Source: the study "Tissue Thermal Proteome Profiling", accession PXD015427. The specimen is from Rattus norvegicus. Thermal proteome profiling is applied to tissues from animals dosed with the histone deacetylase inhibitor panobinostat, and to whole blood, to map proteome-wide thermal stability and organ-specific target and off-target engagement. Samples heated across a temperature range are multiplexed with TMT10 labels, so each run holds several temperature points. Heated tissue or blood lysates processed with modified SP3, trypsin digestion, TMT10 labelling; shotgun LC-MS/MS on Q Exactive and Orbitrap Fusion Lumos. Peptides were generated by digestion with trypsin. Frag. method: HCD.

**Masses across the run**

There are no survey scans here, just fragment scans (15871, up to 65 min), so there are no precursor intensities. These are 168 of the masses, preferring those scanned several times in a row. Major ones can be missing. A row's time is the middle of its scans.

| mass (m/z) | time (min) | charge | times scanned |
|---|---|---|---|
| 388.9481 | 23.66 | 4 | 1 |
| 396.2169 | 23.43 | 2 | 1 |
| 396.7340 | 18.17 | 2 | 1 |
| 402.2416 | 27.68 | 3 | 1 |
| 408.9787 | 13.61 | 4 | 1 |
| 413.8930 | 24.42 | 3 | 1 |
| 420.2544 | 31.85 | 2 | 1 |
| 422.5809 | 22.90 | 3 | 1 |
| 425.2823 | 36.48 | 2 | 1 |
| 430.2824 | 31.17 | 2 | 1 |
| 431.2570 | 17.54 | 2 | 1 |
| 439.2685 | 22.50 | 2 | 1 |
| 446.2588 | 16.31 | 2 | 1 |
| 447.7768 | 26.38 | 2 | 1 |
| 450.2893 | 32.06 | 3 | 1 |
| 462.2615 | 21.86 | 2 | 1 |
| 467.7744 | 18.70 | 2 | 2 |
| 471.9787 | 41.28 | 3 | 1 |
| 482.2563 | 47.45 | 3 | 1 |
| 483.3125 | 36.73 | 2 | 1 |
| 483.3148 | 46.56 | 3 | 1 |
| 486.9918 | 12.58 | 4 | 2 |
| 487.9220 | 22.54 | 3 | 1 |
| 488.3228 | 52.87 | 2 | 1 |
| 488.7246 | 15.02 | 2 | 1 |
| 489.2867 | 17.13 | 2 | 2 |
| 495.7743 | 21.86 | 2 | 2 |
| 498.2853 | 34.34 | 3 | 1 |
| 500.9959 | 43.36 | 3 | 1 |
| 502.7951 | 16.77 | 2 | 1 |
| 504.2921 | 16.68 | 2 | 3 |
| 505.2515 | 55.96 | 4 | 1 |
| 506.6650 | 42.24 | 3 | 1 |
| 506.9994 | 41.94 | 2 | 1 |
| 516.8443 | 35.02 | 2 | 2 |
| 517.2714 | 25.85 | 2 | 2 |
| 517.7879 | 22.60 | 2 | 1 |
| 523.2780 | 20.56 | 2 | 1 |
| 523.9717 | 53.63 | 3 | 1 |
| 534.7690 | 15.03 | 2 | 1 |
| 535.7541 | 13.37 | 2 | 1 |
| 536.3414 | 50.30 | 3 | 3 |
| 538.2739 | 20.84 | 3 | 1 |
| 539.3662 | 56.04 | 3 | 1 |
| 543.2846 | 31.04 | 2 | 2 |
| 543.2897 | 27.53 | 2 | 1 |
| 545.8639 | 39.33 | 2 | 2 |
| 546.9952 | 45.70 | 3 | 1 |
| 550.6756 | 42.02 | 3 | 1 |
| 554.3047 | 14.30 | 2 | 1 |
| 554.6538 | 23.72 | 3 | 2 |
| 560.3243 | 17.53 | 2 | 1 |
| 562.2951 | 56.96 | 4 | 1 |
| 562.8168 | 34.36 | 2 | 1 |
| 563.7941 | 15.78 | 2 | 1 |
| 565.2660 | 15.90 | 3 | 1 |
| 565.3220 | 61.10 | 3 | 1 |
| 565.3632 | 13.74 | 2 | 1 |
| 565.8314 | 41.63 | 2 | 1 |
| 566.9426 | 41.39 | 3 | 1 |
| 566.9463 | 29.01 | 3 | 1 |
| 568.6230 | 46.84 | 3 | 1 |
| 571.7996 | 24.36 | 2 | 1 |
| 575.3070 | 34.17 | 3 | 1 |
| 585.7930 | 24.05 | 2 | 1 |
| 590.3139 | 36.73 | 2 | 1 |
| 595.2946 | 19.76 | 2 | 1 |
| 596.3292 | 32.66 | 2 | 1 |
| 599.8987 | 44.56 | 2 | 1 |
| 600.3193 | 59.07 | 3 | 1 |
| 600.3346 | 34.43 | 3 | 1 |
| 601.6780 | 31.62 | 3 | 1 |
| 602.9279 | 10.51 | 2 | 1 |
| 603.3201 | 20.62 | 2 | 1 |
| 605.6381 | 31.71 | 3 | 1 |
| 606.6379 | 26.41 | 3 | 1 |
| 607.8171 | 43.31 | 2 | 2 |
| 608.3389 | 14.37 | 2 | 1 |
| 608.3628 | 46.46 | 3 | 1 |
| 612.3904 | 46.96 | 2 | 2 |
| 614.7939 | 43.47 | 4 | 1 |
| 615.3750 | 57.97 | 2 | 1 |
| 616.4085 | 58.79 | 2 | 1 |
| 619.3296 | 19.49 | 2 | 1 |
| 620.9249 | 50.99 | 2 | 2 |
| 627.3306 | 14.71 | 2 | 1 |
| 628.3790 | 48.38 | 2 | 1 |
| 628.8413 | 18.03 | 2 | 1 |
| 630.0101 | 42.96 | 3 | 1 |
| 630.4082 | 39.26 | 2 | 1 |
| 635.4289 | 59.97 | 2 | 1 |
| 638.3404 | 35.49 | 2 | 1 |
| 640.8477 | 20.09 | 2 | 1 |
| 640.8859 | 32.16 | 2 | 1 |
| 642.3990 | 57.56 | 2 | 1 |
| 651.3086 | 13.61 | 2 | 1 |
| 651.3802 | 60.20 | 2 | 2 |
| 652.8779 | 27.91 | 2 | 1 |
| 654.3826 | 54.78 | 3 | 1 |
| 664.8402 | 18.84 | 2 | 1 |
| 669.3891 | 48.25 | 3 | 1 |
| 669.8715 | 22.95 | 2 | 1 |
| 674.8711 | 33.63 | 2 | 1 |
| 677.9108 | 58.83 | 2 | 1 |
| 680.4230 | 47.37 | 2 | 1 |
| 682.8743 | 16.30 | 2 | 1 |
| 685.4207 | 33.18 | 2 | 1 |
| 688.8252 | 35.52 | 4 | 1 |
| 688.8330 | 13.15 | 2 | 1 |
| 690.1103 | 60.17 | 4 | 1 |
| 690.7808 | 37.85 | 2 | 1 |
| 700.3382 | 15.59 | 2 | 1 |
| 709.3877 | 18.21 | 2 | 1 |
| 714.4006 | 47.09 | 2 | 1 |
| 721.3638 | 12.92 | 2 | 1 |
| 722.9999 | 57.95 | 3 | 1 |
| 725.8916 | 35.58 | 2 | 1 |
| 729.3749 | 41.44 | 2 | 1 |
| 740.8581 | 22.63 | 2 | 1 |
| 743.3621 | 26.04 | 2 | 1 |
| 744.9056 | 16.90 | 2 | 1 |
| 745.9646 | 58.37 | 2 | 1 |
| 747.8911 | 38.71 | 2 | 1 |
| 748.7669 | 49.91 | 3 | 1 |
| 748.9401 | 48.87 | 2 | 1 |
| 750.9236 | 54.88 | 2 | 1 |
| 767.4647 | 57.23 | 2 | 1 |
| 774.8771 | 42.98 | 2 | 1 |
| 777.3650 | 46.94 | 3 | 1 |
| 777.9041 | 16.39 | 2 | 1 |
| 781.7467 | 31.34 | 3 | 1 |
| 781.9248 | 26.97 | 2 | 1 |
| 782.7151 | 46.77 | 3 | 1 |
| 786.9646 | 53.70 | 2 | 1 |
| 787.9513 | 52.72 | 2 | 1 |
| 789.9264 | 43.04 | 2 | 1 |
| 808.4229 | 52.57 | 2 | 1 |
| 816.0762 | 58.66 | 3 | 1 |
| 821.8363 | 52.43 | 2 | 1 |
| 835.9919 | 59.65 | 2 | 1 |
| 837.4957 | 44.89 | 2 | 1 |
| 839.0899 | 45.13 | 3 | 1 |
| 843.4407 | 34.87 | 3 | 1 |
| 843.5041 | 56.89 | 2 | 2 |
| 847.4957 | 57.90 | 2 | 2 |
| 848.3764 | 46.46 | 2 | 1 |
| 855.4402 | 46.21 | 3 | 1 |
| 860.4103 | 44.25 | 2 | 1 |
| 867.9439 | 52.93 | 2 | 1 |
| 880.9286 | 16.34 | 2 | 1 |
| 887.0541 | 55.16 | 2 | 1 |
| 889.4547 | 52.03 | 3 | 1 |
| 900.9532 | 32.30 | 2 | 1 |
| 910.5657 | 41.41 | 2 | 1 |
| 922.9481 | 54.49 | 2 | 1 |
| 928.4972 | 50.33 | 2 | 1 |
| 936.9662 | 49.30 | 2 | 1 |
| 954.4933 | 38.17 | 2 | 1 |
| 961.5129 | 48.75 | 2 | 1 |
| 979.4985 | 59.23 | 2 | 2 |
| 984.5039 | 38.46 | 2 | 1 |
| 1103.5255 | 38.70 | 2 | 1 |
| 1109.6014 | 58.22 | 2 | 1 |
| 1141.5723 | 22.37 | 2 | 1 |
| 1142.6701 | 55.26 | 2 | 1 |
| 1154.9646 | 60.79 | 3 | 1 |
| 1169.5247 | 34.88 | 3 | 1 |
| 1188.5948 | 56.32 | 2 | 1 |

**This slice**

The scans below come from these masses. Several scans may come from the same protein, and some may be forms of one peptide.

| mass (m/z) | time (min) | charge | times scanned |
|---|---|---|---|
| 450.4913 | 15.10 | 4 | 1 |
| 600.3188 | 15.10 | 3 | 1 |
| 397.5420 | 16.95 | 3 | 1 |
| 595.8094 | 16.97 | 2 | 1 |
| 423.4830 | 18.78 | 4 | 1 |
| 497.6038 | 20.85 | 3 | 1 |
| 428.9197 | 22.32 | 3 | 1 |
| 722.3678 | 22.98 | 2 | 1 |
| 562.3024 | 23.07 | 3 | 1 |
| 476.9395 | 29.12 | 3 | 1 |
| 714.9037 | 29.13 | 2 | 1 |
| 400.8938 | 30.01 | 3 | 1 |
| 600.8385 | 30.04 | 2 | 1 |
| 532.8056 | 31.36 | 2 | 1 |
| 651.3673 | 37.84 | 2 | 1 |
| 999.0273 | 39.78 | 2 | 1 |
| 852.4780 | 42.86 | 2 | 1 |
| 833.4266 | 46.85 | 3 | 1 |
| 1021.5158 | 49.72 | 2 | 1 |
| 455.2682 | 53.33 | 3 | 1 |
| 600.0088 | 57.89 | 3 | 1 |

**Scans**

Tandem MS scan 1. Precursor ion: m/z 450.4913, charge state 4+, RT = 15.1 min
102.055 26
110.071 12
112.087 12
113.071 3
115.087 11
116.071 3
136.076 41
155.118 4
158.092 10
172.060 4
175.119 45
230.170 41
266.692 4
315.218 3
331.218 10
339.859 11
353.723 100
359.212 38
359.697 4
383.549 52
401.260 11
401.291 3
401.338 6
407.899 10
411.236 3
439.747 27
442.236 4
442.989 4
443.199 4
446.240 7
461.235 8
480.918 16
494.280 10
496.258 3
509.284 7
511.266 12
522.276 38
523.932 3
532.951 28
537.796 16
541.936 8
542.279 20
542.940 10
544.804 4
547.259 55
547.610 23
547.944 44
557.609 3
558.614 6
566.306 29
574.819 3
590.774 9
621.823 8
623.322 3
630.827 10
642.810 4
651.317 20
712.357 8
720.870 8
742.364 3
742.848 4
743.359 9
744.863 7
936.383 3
Ions assigned: 175.12 -> y1, 266.69 -> y2^2, 353.72 -> y4^2, 411.24 -> y5^2, 439.75 -> y6^2, 574.82 -> y9^2, 383.55 -> y9^3, 720.87 -> y11^2, 480.92 -> y11^3, 359.21 -> b1, 522.28 -> b2, 651.32 -> b3, 461.24 -> b6^2, 547.26 -> b8^2, 590.77 -> b9^2, 542.28 -> b11^3, 158.09 -> y1-NH3, 509.28 -> y7-NH3^2, 537.80 -> y8-NH3^2, 566.31 -> y9-NH3^2, 630.83 -> y10-NH3^2, 712.36 -> y11-NH3^2, 331.22 -> a1, 494.28 -> a2, 623.32 -> a3, 102.06 -> imm(E), 112.09 -> imm(R-NH3), 136.08 -> imm(Y), 230.17 -> intact tag
Peptide call: [TMT6plex]-EYEGGRGDSSK[TMT6plex]R
Probability: 0.99
Also possible: none in contention

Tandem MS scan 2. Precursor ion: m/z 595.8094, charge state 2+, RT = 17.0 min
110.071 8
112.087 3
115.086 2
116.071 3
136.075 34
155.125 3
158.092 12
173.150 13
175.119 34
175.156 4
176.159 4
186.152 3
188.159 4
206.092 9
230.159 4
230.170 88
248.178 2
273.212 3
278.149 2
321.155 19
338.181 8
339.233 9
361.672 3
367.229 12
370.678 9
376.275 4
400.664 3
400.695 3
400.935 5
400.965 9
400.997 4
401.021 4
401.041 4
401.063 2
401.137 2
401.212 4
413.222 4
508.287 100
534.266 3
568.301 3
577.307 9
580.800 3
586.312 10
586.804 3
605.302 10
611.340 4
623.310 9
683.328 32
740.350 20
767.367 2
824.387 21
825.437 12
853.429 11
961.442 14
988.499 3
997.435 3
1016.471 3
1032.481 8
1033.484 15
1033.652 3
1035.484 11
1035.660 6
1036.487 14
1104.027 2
Ions assigned: 175.12 -> y1, 338.18 -> y2, 508.29 -> y4, 623.31 -> y5, 767.37 -> y7, 824.39 -> y8, 367.23 -> b1, 568.30 -> b4, 683.33 -> b5, 740.35 -> b6, 370.68 -> b6^2, 853.43 -> b7, 158.09 -> y1-NH3, 321.16 -> y2-NH3, 361.67 -> b6-H2O^2, 339.23 -> a1, 825.44 -> a7, 586.80 -> prec-H2O^2, 110.07 -> imm(H), 112.09 -> imm(R-NH3), 136.08 -> imm(Y), 230.17 -> intact tag
Peptide call: [TMT6plex]-HGGSN[Deamidated]GIYR
Probability: 0.99
Also possible: none in contention

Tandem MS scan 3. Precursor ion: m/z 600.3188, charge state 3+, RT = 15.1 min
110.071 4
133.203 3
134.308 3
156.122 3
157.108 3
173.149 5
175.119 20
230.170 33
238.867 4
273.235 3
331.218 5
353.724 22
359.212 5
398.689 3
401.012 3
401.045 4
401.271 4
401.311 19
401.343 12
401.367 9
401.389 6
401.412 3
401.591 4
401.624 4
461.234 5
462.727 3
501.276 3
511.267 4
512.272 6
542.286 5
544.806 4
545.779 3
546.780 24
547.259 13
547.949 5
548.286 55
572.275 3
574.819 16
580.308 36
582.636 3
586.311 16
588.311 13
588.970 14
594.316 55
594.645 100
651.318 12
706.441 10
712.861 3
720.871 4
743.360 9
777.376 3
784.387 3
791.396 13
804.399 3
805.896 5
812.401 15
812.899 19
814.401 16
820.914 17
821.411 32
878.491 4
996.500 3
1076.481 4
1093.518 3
Same neutral mass as scan 1, at another charge and at about the same time. Shared peaks include that scan's b1, b3, b6^2, b8^2, y1, y4^2, y9^2 and y11^2.
Ions assigned: 175.12 -> y1, 706.44 -> y4, 353.72 -> y4^2, 878.49 -> y6, 574.82 -> y9^2, 720.87 -> y11^2, 359.21 -> b1, 651.32 -> b3, 461.23 -> b6^2, 1093.52 -> b8, 547.26 -> b8^2, 157.11 -> y1-H2O, 1076.48 -> b8-NH3, 804.40 -> b11-NH3^2, 331.22 -> a1, 594.32 -> prec-H2O^3, 594.65 -> prec-NH3^3, 230.17 -> intact tag
Peptide call: [TMT6plex]-EYEGGRGDSSK[TMT6plex]R
Probability: 0.90
Also possible: none in contention

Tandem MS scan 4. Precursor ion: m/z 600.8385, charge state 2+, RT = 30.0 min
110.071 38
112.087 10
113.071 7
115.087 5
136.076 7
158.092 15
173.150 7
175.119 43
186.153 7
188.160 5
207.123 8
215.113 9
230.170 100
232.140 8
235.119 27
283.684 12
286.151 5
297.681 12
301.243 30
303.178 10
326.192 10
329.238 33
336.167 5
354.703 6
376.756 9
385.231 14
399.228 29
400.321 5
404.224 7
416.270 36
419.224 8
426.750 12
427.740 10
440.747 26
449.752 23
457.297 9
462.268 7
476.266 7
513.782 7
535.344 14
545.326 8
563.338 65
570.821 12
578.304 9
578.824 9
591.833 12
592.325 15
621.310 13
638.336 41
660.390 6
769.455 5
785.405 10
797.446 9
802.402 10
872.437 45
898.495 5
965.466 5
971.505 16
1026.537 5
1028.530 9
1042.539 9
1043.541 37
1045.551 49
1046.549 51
Ions assigned: 175.12 -> y1, 232.14 -> y2, 303.18 -> y3, 404.22 -> y4, 638.34 -> y6, 785.41 -> y7, 872.44 -> y8, 329.24 -> b1, 416.27 -> b2, 563.34 -> b3, 660.39 -> b4, 797.45 -> b5, 399.23 -> b5^2, 898.50 -> b6, 449.75 -> b6^2, 513.78 -> b8^2, 158.09 -> y1-NH3, 215.11 -> y2-NH3, 286.15 -> y3-NH3, 621.31 -> y6-NH3, 545.33 -> b3-H2O, 440.75 -> b6-H2O^2, 476.27 -> b7-H2O^2, 301.24 -> a1, 535.34 -> a3, 769.46 -> a5, 591.83 -> prec-H2O^2, 592.33 -> prec-NH3^2, 207.12 -> int PH-CO, 235.12 -> int PH, 336.17 -> int PHT, 110.07 -> imm(H), 112.09 -> imm(R-NH3), 230.17 -> intact tag
Peptide call: [TMT6plex]-VSFPHTAGR
Probability: 0.99
Also possible: none in contention

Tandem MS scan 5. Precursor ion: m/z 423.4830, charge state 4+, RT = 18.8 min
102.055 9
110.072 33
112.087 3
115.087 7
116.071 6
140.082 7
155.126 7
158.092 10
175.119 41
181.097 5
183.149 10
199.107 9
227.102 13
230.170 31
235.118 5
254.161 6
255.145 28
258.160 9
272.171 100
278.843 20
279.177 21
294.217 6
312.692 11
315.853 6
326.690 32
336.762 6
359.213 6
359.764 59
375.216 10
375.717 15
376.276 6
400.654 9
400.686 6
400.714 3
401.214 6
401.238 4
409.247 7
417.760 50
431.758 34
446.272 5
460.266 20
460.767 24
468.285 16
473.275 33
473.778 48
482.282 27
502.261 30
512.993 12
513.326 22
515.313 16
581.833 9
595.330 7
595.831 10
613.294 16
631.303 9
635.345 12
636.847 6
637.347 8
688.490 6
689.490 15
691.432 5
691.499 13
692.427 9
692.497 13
Ions assigned: 175.12 -> y1, 272.17 -> y2, 401.21 -> y3, 502.26 -> y4, 631.30 -> y5, 359.21 -> b1, 515.31 -> b2, 258.16 -> b2^2, 326.69 -> b3^2, 375.22 -> b4^2, 431.76 -> b5^2, 482.28 -> b6^2, 595.33 -> b8^2, 158.09 -> y1-NH3, 254.16 -> y2-H2O, 255.15 -> y2-NH3, 613.29 -> y5-H2O, 635.35 -> b3-NH3, 473.28 -> b6-H2O^2, 636.85 -> b9-H2O^2, 181.10 -> int TP-H2O, 199.11 -> int TP, 227.10 -> int PE, 235.12 -> int HP, 409.25 -> int PLTP, 102.06 -> imm(E), 110.07 -> imm(H), 112.09 -> imm(R-NH3), 230.17 -> intact tag, 637.35 -> b9-H2O^2 isotope
Peptide call: [TMT6plex]-ERHPLTPETEPR
Probability: 0.99
Also possible: none in contention

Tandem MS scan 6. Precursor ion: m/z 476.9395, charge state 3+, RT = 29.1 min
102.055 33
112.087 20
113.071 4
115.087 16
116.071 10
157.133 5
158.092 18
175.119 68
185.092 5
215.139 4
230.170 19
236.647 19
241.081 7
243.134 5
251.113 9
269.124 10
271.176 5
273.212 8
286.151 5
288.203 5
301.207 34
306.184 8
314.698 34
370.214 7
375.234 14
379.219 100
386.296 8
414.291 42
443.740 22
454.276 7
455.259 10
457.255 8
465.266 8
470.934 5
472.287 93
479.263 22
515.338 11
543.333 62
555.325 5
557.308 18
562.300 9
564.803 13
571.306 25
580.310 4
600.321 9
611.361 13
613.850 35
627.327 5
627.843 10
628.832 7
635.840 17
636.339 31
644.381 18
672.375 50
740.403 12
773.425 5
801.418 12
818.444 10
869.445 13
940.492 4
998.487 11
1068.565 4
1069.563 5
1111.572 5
Ions assigned: 175.12 -> y1, 288.20 -> y2, 375.23 -> y3, 472.29 -> y4, 236.65 -> y4^2, 314.70 -> y5^2, 379.22 -> y6^2, 443.74 -> y7^2, 564.80 -> y9^2, 301.21 -> b1, 414.29 -> b2, 543.33 -> b3, 672.38 -> b4, 801.42 -> b5, 479.26 -> b6^2, 571.31 -> b8^2, 627.84 -> b9^2, 158.09 -> y1-NH3, 271.18 -> y2-NH3, 454.28 -> y4-H2O, 455.26 -> y4-NH3, 611.36 -> y5-NH3, 306.18 -> y5-NH3^2, 740.40 -> y6-NH3, 370.21 -> y6-H2O^2, 869.45 -> y7-NH3, 998.49 -> y8-NH3, 1111.57 -> y9-NH3, 940.49 -> b6-NH3, 562.30 -> b8-H2O^2, 273.21 -> a1, 386.30 -> a2, 515.34 -> a3, 644.38 -> a4, 773.43 -> a5, 470.93 -> prec-H2O^3, 185.09 -> int PS, 215.14 -> int LE-CO, 243.13 -> int LE, 286.15 -> int ER, 102.06 -> imm(E), 112.09 -> imm(R-NH3), 230.17 -> intact tag
Peptide call: [TMT6plex]-ALEEERPSLR
Probability: 0.99
Also possible: none in contention

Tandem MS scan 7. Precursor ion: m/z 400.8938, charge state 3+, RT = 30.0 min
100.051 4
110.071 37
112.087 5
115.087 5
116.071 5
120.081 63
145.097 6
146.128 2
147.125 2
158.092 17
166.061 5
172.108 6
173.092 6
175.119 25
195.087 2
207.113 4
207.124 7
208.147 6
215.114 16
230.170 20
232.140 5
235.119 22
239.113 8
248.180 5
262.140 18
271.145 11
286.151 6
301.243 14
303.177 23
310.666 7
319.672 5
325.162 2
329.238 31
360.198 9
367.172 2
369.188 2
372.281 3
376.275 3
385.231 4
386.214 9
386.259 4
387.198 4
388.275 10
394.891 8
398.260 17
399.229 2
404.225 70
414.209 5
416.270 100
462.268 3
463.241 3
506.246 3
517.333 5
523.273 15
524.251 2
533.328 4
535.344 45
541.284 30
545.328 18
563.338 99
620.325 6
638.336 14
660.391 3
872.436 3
The same neutral mass as scan 4, at another charge and at about the same time. Shared peaks include scan 4's b4, b5^2, y1, y2, y3, y4, y6 and y8.
Ions assigned: 175.12 -> y1, 232.14 -> y2, 303.18 -> y3, 404.23 -> y4, 541.28 -> y5, 271.15 -> y5^2, 638.34 -> y6, 319.67 -> y6^2, 872.44 -> y8, 329.24 -> b1, 416.27 -> b2, 563.34 -> b3, 660.39 -> b4, 399.23 -> b5^2, 158.09 -> y1-NH3, 215.11 -> y2-NH3, 286.15 -> y3-NH3, 386.21 -> y4-H2O, 387.20 -> y4-NH3, 523.27 -> y5-H2O, 524.25 -> y5-NH3, 262.14 -> y5-H2O^2, 620.33 -> y6-H2O, 310.67 -> y6-H2O^2, 398.26 -> b2-H2O, 545.33 -> b3-H2O, 301.24 -> a1, 388.28 -> a2, 535.34 -> a3, 394.89 -> prec-H2O^3, 145.10 -> int TA-CO, 173.09 -> int TA, 207.12 -> int PH-CO, 235.12 -> int PH, 239.11 -> int HT, 367.17 -> int HTAG, 110.07 -> imm(H), 112.09 -> imm(R-NH3), 120.08 -> imm(F), 230.17 -> intact tag
Peptide call: [TMT6plex]-VSFPHTAGR
Probability: 0.99
Also possible: none in contention

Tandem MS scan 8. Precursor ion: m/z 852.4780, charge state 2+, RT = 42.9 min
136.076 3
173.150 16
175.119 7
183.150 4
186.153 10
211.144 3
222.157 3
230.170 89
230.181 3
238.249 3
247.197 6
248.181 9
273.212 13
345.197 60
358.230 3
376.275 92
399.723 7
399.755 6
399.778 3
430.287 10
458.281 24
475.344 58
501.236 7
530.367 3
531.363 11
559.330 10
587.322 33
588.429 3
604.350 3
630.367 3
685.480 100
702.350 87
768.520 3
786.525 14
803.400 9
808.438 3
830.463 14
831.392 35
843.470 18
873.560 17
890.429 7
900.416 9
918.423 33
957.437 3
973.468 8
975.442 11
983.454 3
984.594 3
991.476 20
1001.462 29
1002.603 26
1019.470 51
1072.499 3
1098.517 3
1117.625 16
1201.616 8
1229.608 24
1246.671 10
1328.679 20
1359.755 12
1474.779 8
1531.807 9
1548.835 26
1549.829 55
Ions assigned: 376.28 -> y1, 475.34 -> y2, 588.43 -> y3, 685.48 -> y4, 786.53 -> y5, 873.56 -> y6, 1002.60 -> y7, 1117.63 -> y8, 1246.67 -> y9, 1359.76 -> y10, 345.20 -> b1, 458.28 -> b2, 587.32 -> b3, 702.35 -> b4, 831.39 -> b5, 918.42 -> b6, 1019.47 -> b7, 1229.61 -> b9, 1328.68 -> b10, 768.52 -> y5-H2O, 984.59 -> y7-H2O, 900.42 -> b6-H2O, 1001.46 -> b7-H2O, 1098.52 -> b8-H2O, 430.29 -> a2, 559.33 -> a3, 803.40 -> a5, 890.43 -> a6, 991.48 -> a7, 1201.62 -> a9, 843.47 -> prec-H2O^2, 183.15 -> int PI-CO, 211.14 -> int PI, 230.17 -> intact tag
Peptide call: [TMT6plex]-DLEDESTPIVK[TMT6plex]
Probability: 0.99
Also possible: none in contention

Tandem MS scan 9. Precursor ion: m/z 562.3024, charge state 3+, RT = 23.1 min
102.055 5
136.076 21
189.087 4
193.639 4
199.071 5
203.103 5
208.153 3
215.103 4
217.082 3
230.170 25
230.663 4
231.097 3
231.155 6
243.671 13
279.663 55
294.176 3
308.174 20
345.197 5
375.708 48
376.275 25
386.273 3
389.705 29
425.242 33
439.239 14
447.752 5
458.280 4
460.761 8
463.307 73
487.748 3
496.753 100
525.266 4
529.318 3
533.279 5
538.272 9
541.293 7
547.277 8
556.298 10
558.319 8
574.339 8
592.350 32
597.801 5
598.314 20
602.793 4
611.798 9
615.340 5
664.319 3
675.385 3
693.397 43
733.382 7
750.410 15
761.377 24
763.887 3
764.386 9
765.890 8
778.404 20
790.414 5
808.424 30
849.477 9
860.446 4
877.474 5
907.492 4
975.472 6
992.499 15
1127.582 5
Ions assigned: 376.28 -> y1, 463.31 -> y2, 592.35 -> y3, 693.40 -> y4, 808.42 -> y5, 907.49 -> y6, 1127.58 -> y8, 386.27 -> b1, 193.64 -> b1^2, 558.32 -> b3, 279.66 -> b3^2, 615.34 -> b4, 308.17 -> b4^2, 778.40 -> b5, 389.71 -> b5^2, 877.47 -> b6, 439.24 -> b6^2, 992.50 -> b7, 496.75 -> b7^2, 547.28 -> b8^2, 611.80 -> b9^2, 574.34 -> y3-H2O, 675.39 -> y4-H2O, 790.41 -> y5-H2O, 541.29 -> b3-NH3, 598.31 -> b4-NH3, 761.38 -> b5-NH3, 860.45 -> b6-NH3, 975.47 -> b7-NH3, 487.75 -> b7-H2O^2, 538.27 -> b8-H2O^2, 602.79 -> b9-H2O^2, 750.41 -> a5, 849.48 -> a6, 556.30 -> prec-H2O^3, 189.09 -> int DT-CO, 199.07 -> int DT-H2O, 203.10 -> int TE-CO, 215.10 -> int VD, 217.08 -> int DT, 231.10 -> int TE, 102.06 -> imm(E), 136.08 -> imm(Y), 230.17 -> intact tag
Peptide call: [TMT6plex]-RGDGYVDTESK[TMT6plex]
Probability: 0.99
Also possible: none in contention

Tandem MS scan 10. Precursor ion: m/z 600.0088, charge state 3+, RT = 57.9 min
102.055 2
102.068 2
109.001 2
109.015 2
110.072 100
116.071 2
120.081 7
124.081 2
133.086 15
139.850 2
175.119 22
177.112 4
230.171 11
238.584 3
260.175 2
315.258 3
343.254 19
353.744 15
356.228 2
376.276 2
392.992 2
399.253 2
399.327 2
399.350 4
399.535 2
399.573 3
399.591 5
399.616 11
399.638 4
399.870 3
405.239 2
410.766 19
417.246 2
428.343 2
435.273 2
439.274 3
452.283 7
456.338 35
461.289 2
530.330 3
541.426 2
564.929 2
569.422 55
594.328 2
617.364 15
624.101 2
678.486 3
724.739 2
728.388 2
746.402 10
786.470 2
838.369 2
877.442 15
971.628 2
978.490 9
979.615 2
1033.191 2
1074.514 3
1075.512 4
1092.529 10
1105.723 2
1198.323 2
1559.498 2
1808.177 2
Ions assigned: 175.12 -> y1, 417.25 -> y3, 530.33 -> y4, 617.36 -> y5, 746.40 -> y6, 877.44 -> y7, 978.49 -> y8, 1092.53 -> y9, 728.39 -> y12^2, 343.25 -> b1, 456.34 -> b2, 569.42 -> b3, 353.74 -> b4^2, 410.77 -> b5^2, 461.29 -> b6^2, 1074.51 -> y9-H2O, 1075.51 -> y9-NH3, 452.28 -> b6-H2O^2, 315.26 -> a1, 428.34 -> a2, 541.43 -> a3, 594.33 -> prec-NH3^3, 102.06 -> imm(E), 110.07 -> imm(H), 230.17 -> intact tag
Peptide call: [TMT6plex]-IILHNTMESLLER
Probability: 0.99
Also possible: none in contention

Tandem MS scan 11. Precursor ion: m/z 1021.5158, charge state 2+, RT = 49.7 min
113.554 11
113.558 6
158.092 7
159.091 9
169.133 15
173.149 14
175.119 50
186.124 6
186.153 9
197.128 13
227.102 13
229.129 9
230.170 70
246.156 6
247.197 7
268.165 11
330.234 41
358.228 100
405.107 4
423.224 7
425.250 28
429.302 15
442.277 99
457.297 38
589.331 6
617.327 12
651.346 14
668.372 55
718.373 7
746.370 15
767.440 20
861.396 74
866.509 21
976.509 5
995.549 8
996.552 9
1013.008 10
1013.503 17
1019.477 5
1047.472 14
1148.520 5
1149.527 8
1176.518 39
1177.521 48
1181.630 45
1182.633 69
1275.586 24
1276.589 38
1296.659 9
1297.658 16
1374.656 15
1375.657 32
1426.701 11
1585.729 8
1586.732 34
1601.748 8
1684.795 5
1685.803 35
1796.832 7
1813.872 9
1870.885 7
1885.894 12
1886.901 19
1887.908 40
Ions assigned: 175.12 -> y1, 246.16 -> y2, 442.28 -> y4, 668.37 -> y6, 767.44 -> y7, 866.51 -> y8, 995.55 -> y9, 1181.63 -> y10, 1296.66 -> y11, 1585.73 -> y13, 1684.80 -> y14, 358.23 -> b1, 457.30 -> b2, 617.33 -> b3, 746.37 -> b4, 861.40 -> b5, 1047.47 -> b6, 1176.52 -> b7, 1275.59 -> b8, 1374.66 -> b9, 158.09 -> y1-NH3, 229.13 -> y2-NH3, 425.25 -> y4-NH3, 651.35 -> y6-NH3, 330.23 -> a1, 429.30 -> a2, 589.33 -> a3, 718.37 -> a4, 1019.48 -> a6, 1148.52 -> a7, 1013.01 -> prec-NH3^2, 169.13 -> int VP-CO, 197.13 -> int VP, 227.10 -> int PE, 268.17 -> int PVA, 405.11 -> int C[Carbamidomethyl]ED, 423.22 -> int VPEP, 159.09 -> imm(W), 230.17 -> intact tag, 996.55 -> y9 isotope, 1013.50 -> prec-NH3^2 isotope, 1177.52 -> b7 isotope
Peptide call: [TMT6plex]-QVC[Carbamidomethyl]EDWEVVPEPVAR
Probability: 0.99
Also possible: none in contention

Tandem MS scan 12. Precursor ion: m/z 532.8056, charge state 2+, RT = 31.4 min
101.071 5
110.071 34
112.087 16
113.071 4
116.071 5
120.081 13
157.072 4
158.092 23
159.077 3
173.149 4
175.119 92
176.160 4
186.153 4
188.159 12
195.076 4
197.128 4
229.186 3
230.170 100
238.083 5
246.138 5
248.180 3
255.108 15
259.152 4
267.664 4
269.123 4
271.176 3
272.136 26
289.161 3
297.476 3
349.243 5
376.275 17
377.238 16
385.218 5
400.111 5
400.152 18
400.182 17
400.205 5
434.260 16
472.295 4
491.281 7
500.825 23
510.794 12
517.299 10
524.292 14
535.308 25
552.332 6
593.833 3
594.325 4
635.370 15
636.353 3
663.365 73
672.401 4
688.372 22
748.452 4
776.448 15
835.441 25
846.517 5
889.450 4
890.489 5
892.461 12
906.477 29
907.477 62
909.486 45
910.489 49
Ions assigned: 175.12 -> y1, 289.16 -> y2, 688.37 -> y6, 377.24 -> b1, 434.26 -> b2, 535.31 -> b3, 663.37 -> b4, 776.45 -> b5, 890.49 -> b6, 158.09 -> y1-NH3, 272.14 -> y2-NH3, 385.22 -> y3-NH3, 517.30 -> b3-H2O, 349.24 -> a1, 635.37 -> a4, 748.45 -> a5, 524.29 -> prec-NH3^2, 101.07 -> imm(Q), 112.09 -> imm(R-NH3), 120.08 -> imm(F), 230.17 -> intact tag
Peptide call: [TMT6plex]-FGTQINR
Probability: 0.99
Also possible: none in contention

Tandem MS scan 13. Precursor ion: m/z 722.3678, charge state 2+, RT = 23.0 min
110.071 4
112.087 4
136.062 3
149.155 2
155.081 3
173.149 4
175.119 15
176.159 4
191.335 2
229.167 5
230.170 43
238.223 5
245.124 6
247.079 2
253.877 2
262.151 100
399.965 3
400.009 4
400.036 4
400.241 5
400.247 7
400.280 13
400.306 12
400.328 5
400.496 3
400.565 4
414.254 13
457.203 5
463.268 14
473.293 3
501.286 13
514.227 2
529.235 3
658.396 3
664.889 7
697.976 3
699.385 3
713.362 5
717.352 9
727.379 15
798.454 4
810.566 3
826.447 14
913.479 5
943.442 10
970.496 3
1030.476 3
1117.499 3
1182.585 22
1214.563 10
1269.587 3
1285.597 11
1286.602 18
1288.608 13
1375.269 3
Ions assigned: 175.12 -> y1, 262.15 -> y2, 717.35 -> y7, 943.44 -> y9, 1030.48 -> y10, 1117.50 -> y11, 414.25 -> b2, 501.29 -> b3, 727.38 -> b5, 826.45 -> b6, 913.48 -> b7, 970.50 -> b8, 1182.59 -> b10, 245.12 -> y2-NH3, 457.20 -> y4-NH3, 514.23 -> y5-NH3, 473.29 -> a3, 699.39 -> a5, 798.45 -> a6, 713.36 -> prec-H2O^2, 155.08 -> int GP, 112.09 -> imm(R-NH3), 230.17 -> intact tag
Peptide call: [TMT6plex]-PSSPEVSGPDSR
Probability: 0.99
Also possible: none in contention

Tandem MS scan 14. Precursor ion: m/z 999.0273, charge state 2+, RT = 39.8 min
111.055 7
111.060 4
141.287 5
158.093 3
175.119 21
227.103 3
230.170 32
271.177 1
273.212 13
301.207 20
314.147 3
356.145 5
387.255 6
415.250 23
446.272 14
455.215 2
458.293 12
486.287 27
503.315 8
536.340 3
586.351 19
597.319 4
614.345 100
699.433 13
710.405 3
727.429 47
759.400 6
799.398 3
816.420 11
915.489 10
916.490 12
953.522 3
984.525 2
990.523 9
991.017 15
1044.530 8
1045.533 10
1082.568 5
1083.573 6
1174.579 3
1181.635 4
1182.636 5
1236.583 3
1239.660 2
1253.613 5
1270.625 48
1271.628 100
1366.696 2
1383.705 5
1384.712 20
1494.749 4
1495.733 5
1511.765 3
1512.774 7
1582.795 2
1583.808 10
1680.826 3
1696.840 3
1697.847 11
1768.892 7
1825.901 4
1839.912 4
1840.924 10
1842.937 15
Ions assigned: 175.12 -> y1, 446.27 -> y4, 759.40 -> y7, 816.42 -> y8, 915.49 -> y9, 1044.53 -> y10, 1270.63 -> y12, 1383.71 -> y13, 1511.77 -> y14, 1582.80 -> y15, 1696.84 -> y16, 301.21 -> b1, 415.25 -> b2, 486.29 -> b3, 614.35 -> b4, 727.43 -> b5, 953.52 -> b7, 1082.57 -> b8, 1181.64 -> b9, 158.09 -> y1-NH3, 271.18 -> y2-NH3, 799.40 -> y8-NH3, 1494.75 -> y14-NH3, 597.32 -> b4-NH3, 710.41 -> b5-NH3, 273.21 -> a1, 387.26 -> a2, 458.29 -> a3, 586.35 -> a4, 699.43 -> a5, 990.52 -> prec-NH3^2, 227.10 -> int PE, 314.15 -> int NAQ, 356.15 -> int PEE, 455.22 -> int PEEV, 230.17 -> intact tag, 916.49 -> y9 isotope, 991.02 -> prec-NH3^2 isotope, 1083.57 -> b8 isotope, 1182.64 -> b9 isotope
Peptide call: [TMT6plex]-ANAQIPEEVGPSEASLR
Probability: 0.99
Also possible: none in contention

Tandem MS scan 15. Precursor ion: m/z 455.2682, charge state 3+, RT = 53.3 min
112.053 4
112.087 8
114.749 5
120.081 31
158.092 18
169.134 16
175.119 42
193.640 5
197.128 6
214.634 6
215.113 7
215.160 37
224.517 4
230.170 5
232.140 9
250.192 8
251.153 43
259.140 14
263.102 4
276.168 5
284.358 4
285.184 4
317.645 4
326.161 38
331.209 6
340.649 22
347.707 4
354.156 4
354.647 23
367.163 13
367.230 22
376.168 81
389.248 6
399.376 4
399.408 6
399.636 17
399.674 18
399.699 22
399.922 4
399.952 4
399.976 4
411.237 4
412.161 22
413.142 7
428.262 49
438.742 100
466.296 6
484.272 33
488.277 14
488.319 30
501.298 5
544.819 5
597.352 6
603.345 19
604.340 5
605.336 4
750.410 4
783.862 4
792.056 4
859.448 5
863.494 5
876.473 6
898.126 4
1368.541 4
Ions assigned: 175.12 -> y1, 276.17 -> y2, 389.25 -> y3, 488.32 -> y4, 603.35 -> y5, 750.41 -> y6, 863.49 -> y7, 193.64 -> b1^2, 501.30 -> b2, 251.15 -> b2^2, 876.47 -> b5, 438.74 -> b5^2, 488.28 -> b6^2, 544.82 -> b7^2, 158.09 -> y1-NH3, 259.14 -> y2-NH3, 484.27 -> b2-NH3, 597.35 -> b3-NH3, 859.45 -> b5-NH3, 263.10 -> int FD, 112.09 -> imm(R-NH3), 120.08 -> imm(F), 230.17 -> intact tag
Peptide call: [TMT6plex]-RDIFDVLTR
Probability: 0.99
Also possible: none in contention

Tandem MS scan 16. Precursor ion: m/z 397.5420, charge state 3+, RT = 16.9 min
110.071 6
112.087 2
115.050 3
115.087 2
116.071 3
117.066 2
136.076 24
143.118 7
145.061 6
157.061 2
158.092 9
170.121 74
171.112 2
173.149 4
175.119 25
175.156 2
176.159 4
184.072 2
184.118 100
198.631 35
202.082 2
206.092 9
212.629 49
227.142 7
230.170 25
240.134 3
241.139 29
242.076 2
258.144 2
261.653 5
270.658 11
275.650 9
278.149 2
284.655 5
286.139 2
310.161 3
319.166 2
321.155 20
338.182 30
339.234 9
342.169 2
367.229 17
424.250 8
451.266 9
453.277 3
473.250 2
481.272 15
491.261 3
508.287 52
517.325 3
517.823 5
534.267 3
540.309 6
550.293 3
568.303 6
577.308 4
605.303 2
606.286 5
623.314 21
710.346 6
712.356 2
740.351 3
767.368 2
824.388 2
The same neutral mass as scan 2, in a different charge state and at about the same time. The peaks in common include scan 2's b4, b6, y1, y2, y4, y5, y7 and y8.
Ions assigned: 175.12 -> y1, 338.18 -> y2, 451.27 -> y3, 508.29 -> y4, 623.31 -> y5, 710.35 -> y6, 767.37 -> y7, 824.39 -> y8, 367.23 -> b1, 184.12 -> b1^2, 424.25 -> b2, 212.63 -> b2^2, 481.27 -> b3, 241.14 -> b3^2, 568.30 -> b4, 284.66 -> b4^2, 342.17 -> b5^2, 740.35 -> b6, 158.09 -> y1-NH3, 321.16 -> y2-NH3, 491.26 -> y4-NH3, 606.29 -> y5-NH3, 550.29 -> b4-H2O, 275.65 -> b4-H2O^2, 339.23 -> a1, 453.28 -> a3, 540.31 -> a4, 712.36 -> a6, 115.05 -> int GG, 117.07 -> int GS-CO, 143.12 -> int GI-CO, 145.06 -> int GS, 171.11 -> int GI, 184.07 -> int GGS-H2O, 202.08 -> int GGS, 286.14 -> int N[Deamidated]GI, 110.07 -> imm(H), 112.09 -> imm(R-NH3), 136.08 -> imm(Y), 230.17 -> intact tag
Peptide call: [TMT6plex]-HGGSN[Deamidated]GIYR
Probability: 0.99
Also possible: none in contention

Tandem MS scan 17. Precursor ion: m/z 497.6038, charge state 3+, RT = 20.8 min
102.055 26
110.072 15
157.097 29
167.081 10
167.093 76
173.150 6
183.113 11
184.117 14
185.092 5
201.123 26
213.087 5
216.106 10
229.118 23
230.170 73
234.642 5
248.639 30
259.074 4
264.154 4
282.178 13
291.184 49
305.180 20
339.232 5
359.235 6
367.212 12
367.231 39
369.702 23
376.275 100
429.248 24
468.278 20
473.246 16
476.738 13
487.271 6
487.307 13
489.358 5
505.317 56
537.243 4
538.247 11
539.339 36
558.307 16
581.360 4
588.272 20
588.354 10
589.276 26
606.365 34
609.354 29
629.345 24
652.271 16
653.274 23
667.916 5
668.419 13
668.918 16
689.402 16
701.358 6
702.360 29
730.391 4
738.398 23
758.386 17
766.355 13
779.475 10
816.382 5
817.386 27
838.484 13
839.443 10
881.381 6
Ions assigned: 376.28 -> y1, 505.32 -> y2, 606.37 -> y3, 367.23 -> b1, 184.12 -> b1^2, 248.64 -> b2^2, 609.35 -> b3, 305.18 -> b3^2, 738.40 -> b4, 369.70 -> b4^2, 487.31 -> y2-H2O, 588.35 -> y3-H2O, 689.40 -> y4-CH4SO, 339.23 -> a1, 468.28 -> a2, 581.36 -> a3, 102.06 -> imm(E), 110.07 -> imm(H), 230.17 -> intact tag
Peptide call: [TMT6plex]-HEIEM[Oxidation]TEK[TMT6plex]
Probability: 0.99
Also possible: none in contention

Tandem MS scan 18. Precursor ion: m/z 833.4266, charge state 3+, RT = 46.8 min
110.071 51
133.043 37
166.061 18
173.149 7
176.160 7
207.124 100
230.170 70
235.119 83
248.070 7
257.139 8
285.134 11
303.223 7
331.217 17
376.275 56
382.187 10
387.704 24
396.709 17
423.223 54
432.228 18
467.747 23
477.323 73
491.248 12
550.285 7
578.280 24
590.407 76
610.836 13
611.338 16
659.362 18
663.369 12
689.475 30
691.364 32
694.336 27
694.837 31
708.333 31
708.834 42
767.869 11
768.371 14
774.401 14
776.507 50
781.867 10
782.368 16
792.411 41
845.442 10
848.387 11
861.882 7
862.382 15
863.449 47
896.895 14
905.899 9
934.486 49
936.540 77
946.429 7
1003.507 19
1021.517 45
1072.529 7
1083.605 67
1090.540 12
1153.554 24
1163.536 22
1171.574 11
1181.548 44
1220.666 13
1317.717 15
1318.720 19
Ions assigned: 376.28 -> y1, 477.32 -> y2, 590.41 -> y3, 689.48 -> y4, 776.51 -> y5, 936.54 -> y6, 1083.61 -> y7, 1220.67 -> y8, 610.84 -> y8^2, 1317.72 -> y9, 659.36 -> y9^2, 331.22 -> b1, 491.25 -> b2, 578.28 -> b3, 691.36 -> b4, 792.41 -> b5, 863.45 -> b6, 934.49 -> b7, 1021.52 -> b8, 1181.55 -> b9, 708.33 -> b11^2, 781.87 -> b12^2, 861.88 -> b13^2, 774.40 -> b5-H2O, 845.44 -> b6-H2O, 1003.51 -> b8-H2O, 1163.54 -> b9-H2O, 303.22 -> a1, 550.29 -> a3, 663.37 -> a4, 1153.55 -> a9, 207.12 -> int PH-CO, 235.12 -> int PH, 248.07 -> int C[Carbamidomethyl]S, 257.14 -> int HF-CO, 285.13 -> int HF, 382.19 -> int PHF, 110.07 -> imm(H), 133.04 -> imm(C(cam)), 230.17 -> intact tag, 611.34 -> y8^2 isotope, 708.83 -> b11^2 isotope, 782.37 -> b12^2 isotope, 1318.72 -> y9 isotope
Peptide call: [TMT6plex]-TC[Carbamidomethyl]SLTAASC[Carbamidomethyl]PHFC[Carbamidomethyl]SVLTK[TMT6plex]
Probability: 0.99
Also possible: none in contention

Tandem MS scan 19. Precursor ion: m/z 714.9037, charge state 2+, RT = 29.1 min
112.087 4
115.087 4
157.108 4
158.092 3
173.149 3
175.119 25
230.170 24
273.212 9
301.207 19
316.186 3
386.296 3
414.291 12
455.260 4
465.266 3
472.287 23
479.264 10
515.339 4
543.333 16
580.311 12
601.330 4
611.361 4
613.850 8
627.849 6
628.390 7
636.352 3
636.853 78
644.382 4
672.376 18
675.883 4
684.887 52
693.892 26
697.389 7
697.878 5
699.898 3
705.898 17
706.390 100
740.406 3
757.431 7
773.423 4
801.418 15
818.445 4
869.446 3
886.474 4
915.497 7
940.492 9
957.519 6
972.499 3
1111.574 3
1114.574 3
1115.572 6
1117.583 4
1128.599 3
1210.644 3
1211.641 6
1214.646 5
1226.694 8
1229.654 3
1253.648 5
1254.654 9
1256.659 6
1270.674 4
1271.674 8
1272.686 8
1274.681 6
The same neutral mass as scan 6, at another charge and at about the same time. Recurring here: that scan's b2, b3, b4, b5, b6^2, b9^2, y1 and y4.
Ions assigned: 175.12 -> y1, 472.29 -> y4, 628.39 -> y5, 757.43 -> y6, 886.47 -> y7, 1128.60 -> y9, 301.21 -> b1, 414.29 -> b2, 543.33 -> b3, 672.38 -> b4, 801.42 -> b5, 957.52 -> b6, 479.26 -> b6^2, 627.85 -> b9^2, 157.11 -> y1-H2O, 158.09 -> y1-NH3, 455.26 -> y4-NH3, 611.36 -> y5-NH3, 740.41 -> y6-NH3, 869.45 -> y7-NH3, 1111.57 -> y9-NH3, 940.49 -> b6-NH3, 273.21 -> a1, 386.30 -> a2, 515.34 -> a3, 644.38 -> a4, 773.42 -> a5, 705.90 -> prec-H2O^2, 706.39 -> prec-NH3^2, 112.09 -> imm(R-NH3), 230.17 -> intact tag
Peptide call: [TMT6plex]-ALEEERPSLR
Probability: 0.99
Also possible: none in contention

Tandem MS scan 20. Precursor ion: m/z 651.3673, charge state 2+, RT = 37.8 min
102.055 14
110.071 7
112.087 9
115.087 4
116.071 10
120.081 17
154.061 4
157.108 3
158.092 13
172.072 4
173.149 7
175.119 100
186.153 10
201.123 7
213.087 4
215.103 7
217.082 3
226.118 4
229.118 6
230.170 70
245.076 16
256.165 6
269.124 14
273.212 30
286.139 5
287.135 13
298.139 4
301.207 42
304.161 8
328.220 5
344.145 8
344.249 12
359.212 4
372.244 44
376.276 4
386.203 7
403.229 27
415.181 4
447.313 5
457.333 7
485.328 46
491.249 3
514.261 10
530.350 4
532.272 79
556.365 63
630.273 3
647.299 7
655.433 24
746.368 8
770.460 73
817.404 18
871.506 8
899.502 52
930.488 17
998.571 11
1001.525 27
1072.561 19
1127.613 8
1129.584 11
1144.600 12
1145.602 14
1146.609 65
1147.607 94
Ions assigned: 175.12 -> y1, 304.16 -> y2, 403.23 -> y3, 532.27 -> y4, 647.30 -> y5, 746.37 -> y6, 817.40 -> y7, 930.49 -> y8, 1001.53 -> y9, 301.21 -> b1, 372.24 -> b2, 485.33 -> b3, 556.37 -> b4, 655.43 -> b5, 770.46 -> b6, 899.50 -> b7, 998.57 -> b8, 1127.61 -> b9, 157.11 -> y1-H2O, 158.09 -> y1-NH3, 287.14 -> y2-NH3, 386.20 -> y3-NH3, 514.26 -> y4-H2O, 630.27 -> y5-NH3, 273.21 -> a1, 344.25 -> a2, 457.33 -> a3, 871.51 -> a7, 201.12 -> int EV-CO, 215.10 -> int VD, 217.08 -> int DE-CO, 229.12 -> int EV, 245.08 -> int DE, 256.17 -> int ALA, 286.14 -> int AVD, 344.15 -> int VDE, 415.18 -> int AVDE, 102.06 -> imm(E), 112.09 -> imm(R-NH3), 230.17 -> intact tag
Peptide call: [TMT6plex]-AALAVDEVER
Probability: 0.99
Also possible: none in contention

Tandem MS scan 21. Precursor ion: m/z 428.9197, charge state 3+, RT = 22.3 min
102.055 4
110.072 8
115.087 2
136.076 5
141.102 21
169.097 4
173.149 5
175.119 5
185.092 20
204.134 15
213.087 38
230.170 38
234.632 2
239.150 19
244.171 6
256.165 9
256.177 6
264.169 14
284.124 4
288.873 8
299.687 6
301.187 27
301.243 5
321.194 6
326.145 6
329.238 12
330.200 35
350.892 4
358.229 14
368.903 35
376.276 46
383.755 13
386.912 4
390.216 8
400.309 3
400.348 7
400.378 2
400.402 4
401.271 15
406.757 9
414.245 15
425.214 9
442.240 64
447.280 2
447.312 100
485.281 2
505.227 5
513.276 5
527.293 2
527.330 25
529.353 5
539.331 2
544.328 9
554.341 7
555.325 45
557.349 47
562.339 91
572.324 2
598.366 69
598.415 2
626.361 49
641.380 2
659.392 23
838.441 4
Ions assigned: 376.28 -> y1, 447.31 -> y2, 562.34 -> y3, 659.39 -> y4, 330.20 -> y4^2, 256.18 -> b2, 442.24 -> b4, 555.33 -> b5, 626.36 -> b6, 838.44 -> b8, 544.33 -> y3-H2O, 641.38 -> y4-H2O, 321.19 -> y4-H2O^2, 239.15 -> b2-NH3, 425.21 -> b4-NH3, 414.25 -> a4, 527.33 -> a5, 598.37 -> a6, 141.10 -> int AP-CO, 169.10 -> int AP, 185.09 -> int PD-CO, 213.09 -> int PD, 284.12 -> int APD, 102.06 -> imm(E), 230.17 -> intact tag
Peptide call: VRGELAPDAK[TMT6plex]
Probability: 0.99
Also possible: none in contention

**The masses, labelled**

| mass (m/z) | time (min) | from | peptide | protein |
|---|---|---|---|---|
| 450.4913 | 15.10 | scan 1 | [TMT6plex]-EYEGGRGDSSK[TMT6plex]R | Ssrp1 |
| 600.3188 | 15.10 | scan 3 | [TMT6plex]-EYEGGRGDSSK[TMT6plex]R | Ssrp1 |
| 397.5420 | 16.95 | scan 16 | [TMT6plex]-HGGSN[Deamidated]GIYR | Sts |
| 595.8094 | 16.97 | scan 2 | [TMT6plex]-HGGSN[Deamidated]GIYR | Sts |
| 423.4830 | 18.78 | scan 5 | [TMT6plex]-ERHPLTPETEPR | Sts |
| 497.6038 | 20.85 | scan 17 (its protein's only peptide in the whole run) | [TMT6plex]-HEIEM[Oxidation]TEK[TMT6plex] | Lama2 (rests on one peptide) |
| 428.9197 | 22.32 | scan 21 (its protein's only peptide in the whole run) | VRGELAPDAK[TMT6plex] | Lgals1 (rests on one peptide) |
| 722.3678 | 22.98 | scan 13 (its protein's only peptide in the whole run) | [TMT6plex]-PSSPEVSGPDSR | Sirpa (rests on one peptide) |
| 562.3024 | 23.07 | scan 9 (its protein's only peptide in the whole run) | [TMT6plex]-RGDGYVDTESK[TMT6plex] | Selenow (rests on one peptide) |
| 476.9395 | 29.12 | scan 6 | [TMT6plex]-ALEEERPSLR | Rnh1 |
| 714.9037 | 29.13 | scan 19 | [TMT6plex]-ALEEERPSLR | Rnh1 |
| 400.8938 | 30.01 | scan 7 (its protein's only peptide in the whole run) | [TMT6plex]-VSFPHTAGR | Pgghg (rests on one peptide) |
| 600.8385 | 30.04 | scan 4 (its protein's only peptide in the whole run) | [TMT6plex]-VSFPHTAGR | Pgghg (rests on one peptide) |
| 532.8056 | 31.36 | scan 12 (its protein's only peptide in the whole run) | [TMT6plex]-FGTQINR | Prdm2 (rests on one peptide) |
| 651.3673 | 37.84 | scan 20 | [TMT6plex]-AALAVDEVER | Eif4g1 |
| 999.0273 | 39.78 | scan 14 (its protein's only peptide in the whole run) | [TMT6plex]-ANAQIPEEVGPSEASLR | Ccdc115 (rests on one peptide) |
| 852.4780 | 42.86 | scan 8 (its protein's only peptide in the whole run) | [TMT6plex]-DLEDESTPIVK[TMT6plex] | Atp13a1 (rests on one peptide) |
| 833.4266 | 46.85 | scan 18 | [TMT6plex]-TC[Carbamidomethyl]SLTAASC[Carbamidomethyl]PHFC[Carbamidomethyl]SVLTK[TMT6plex] | Rnh1 |
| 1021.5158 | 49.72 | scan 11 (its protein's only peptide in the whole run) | [TMT6plex]-QVC[Carbamidomethyl]EDWEVVPEPVAR | Dck (rests on one peptide) |
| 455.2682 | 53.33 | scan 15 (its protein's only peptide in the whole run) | [TMT6plex]-RDIFDVLTR | Mtm1 (or a close relative) (rests on one peptide) |
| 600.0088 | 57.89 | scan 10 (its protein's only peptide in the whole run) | [TMT6plex]-IILHNTMESLLER | Ykt6 (rests on one peptide) |

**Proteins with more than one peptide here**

- Scans 2, 5 and 16: 2 peptides of Steryl-sulfatase (Sts, P15589). These scans cover residues 356-364 and 510-521 of its 577 residues.
- Scans 6, 18 and 19: 2 peptides of Ribonuclease inhibitor (Rnh1, P29315). These scans cover residues 317-334 and 444-453 of its 456 residues.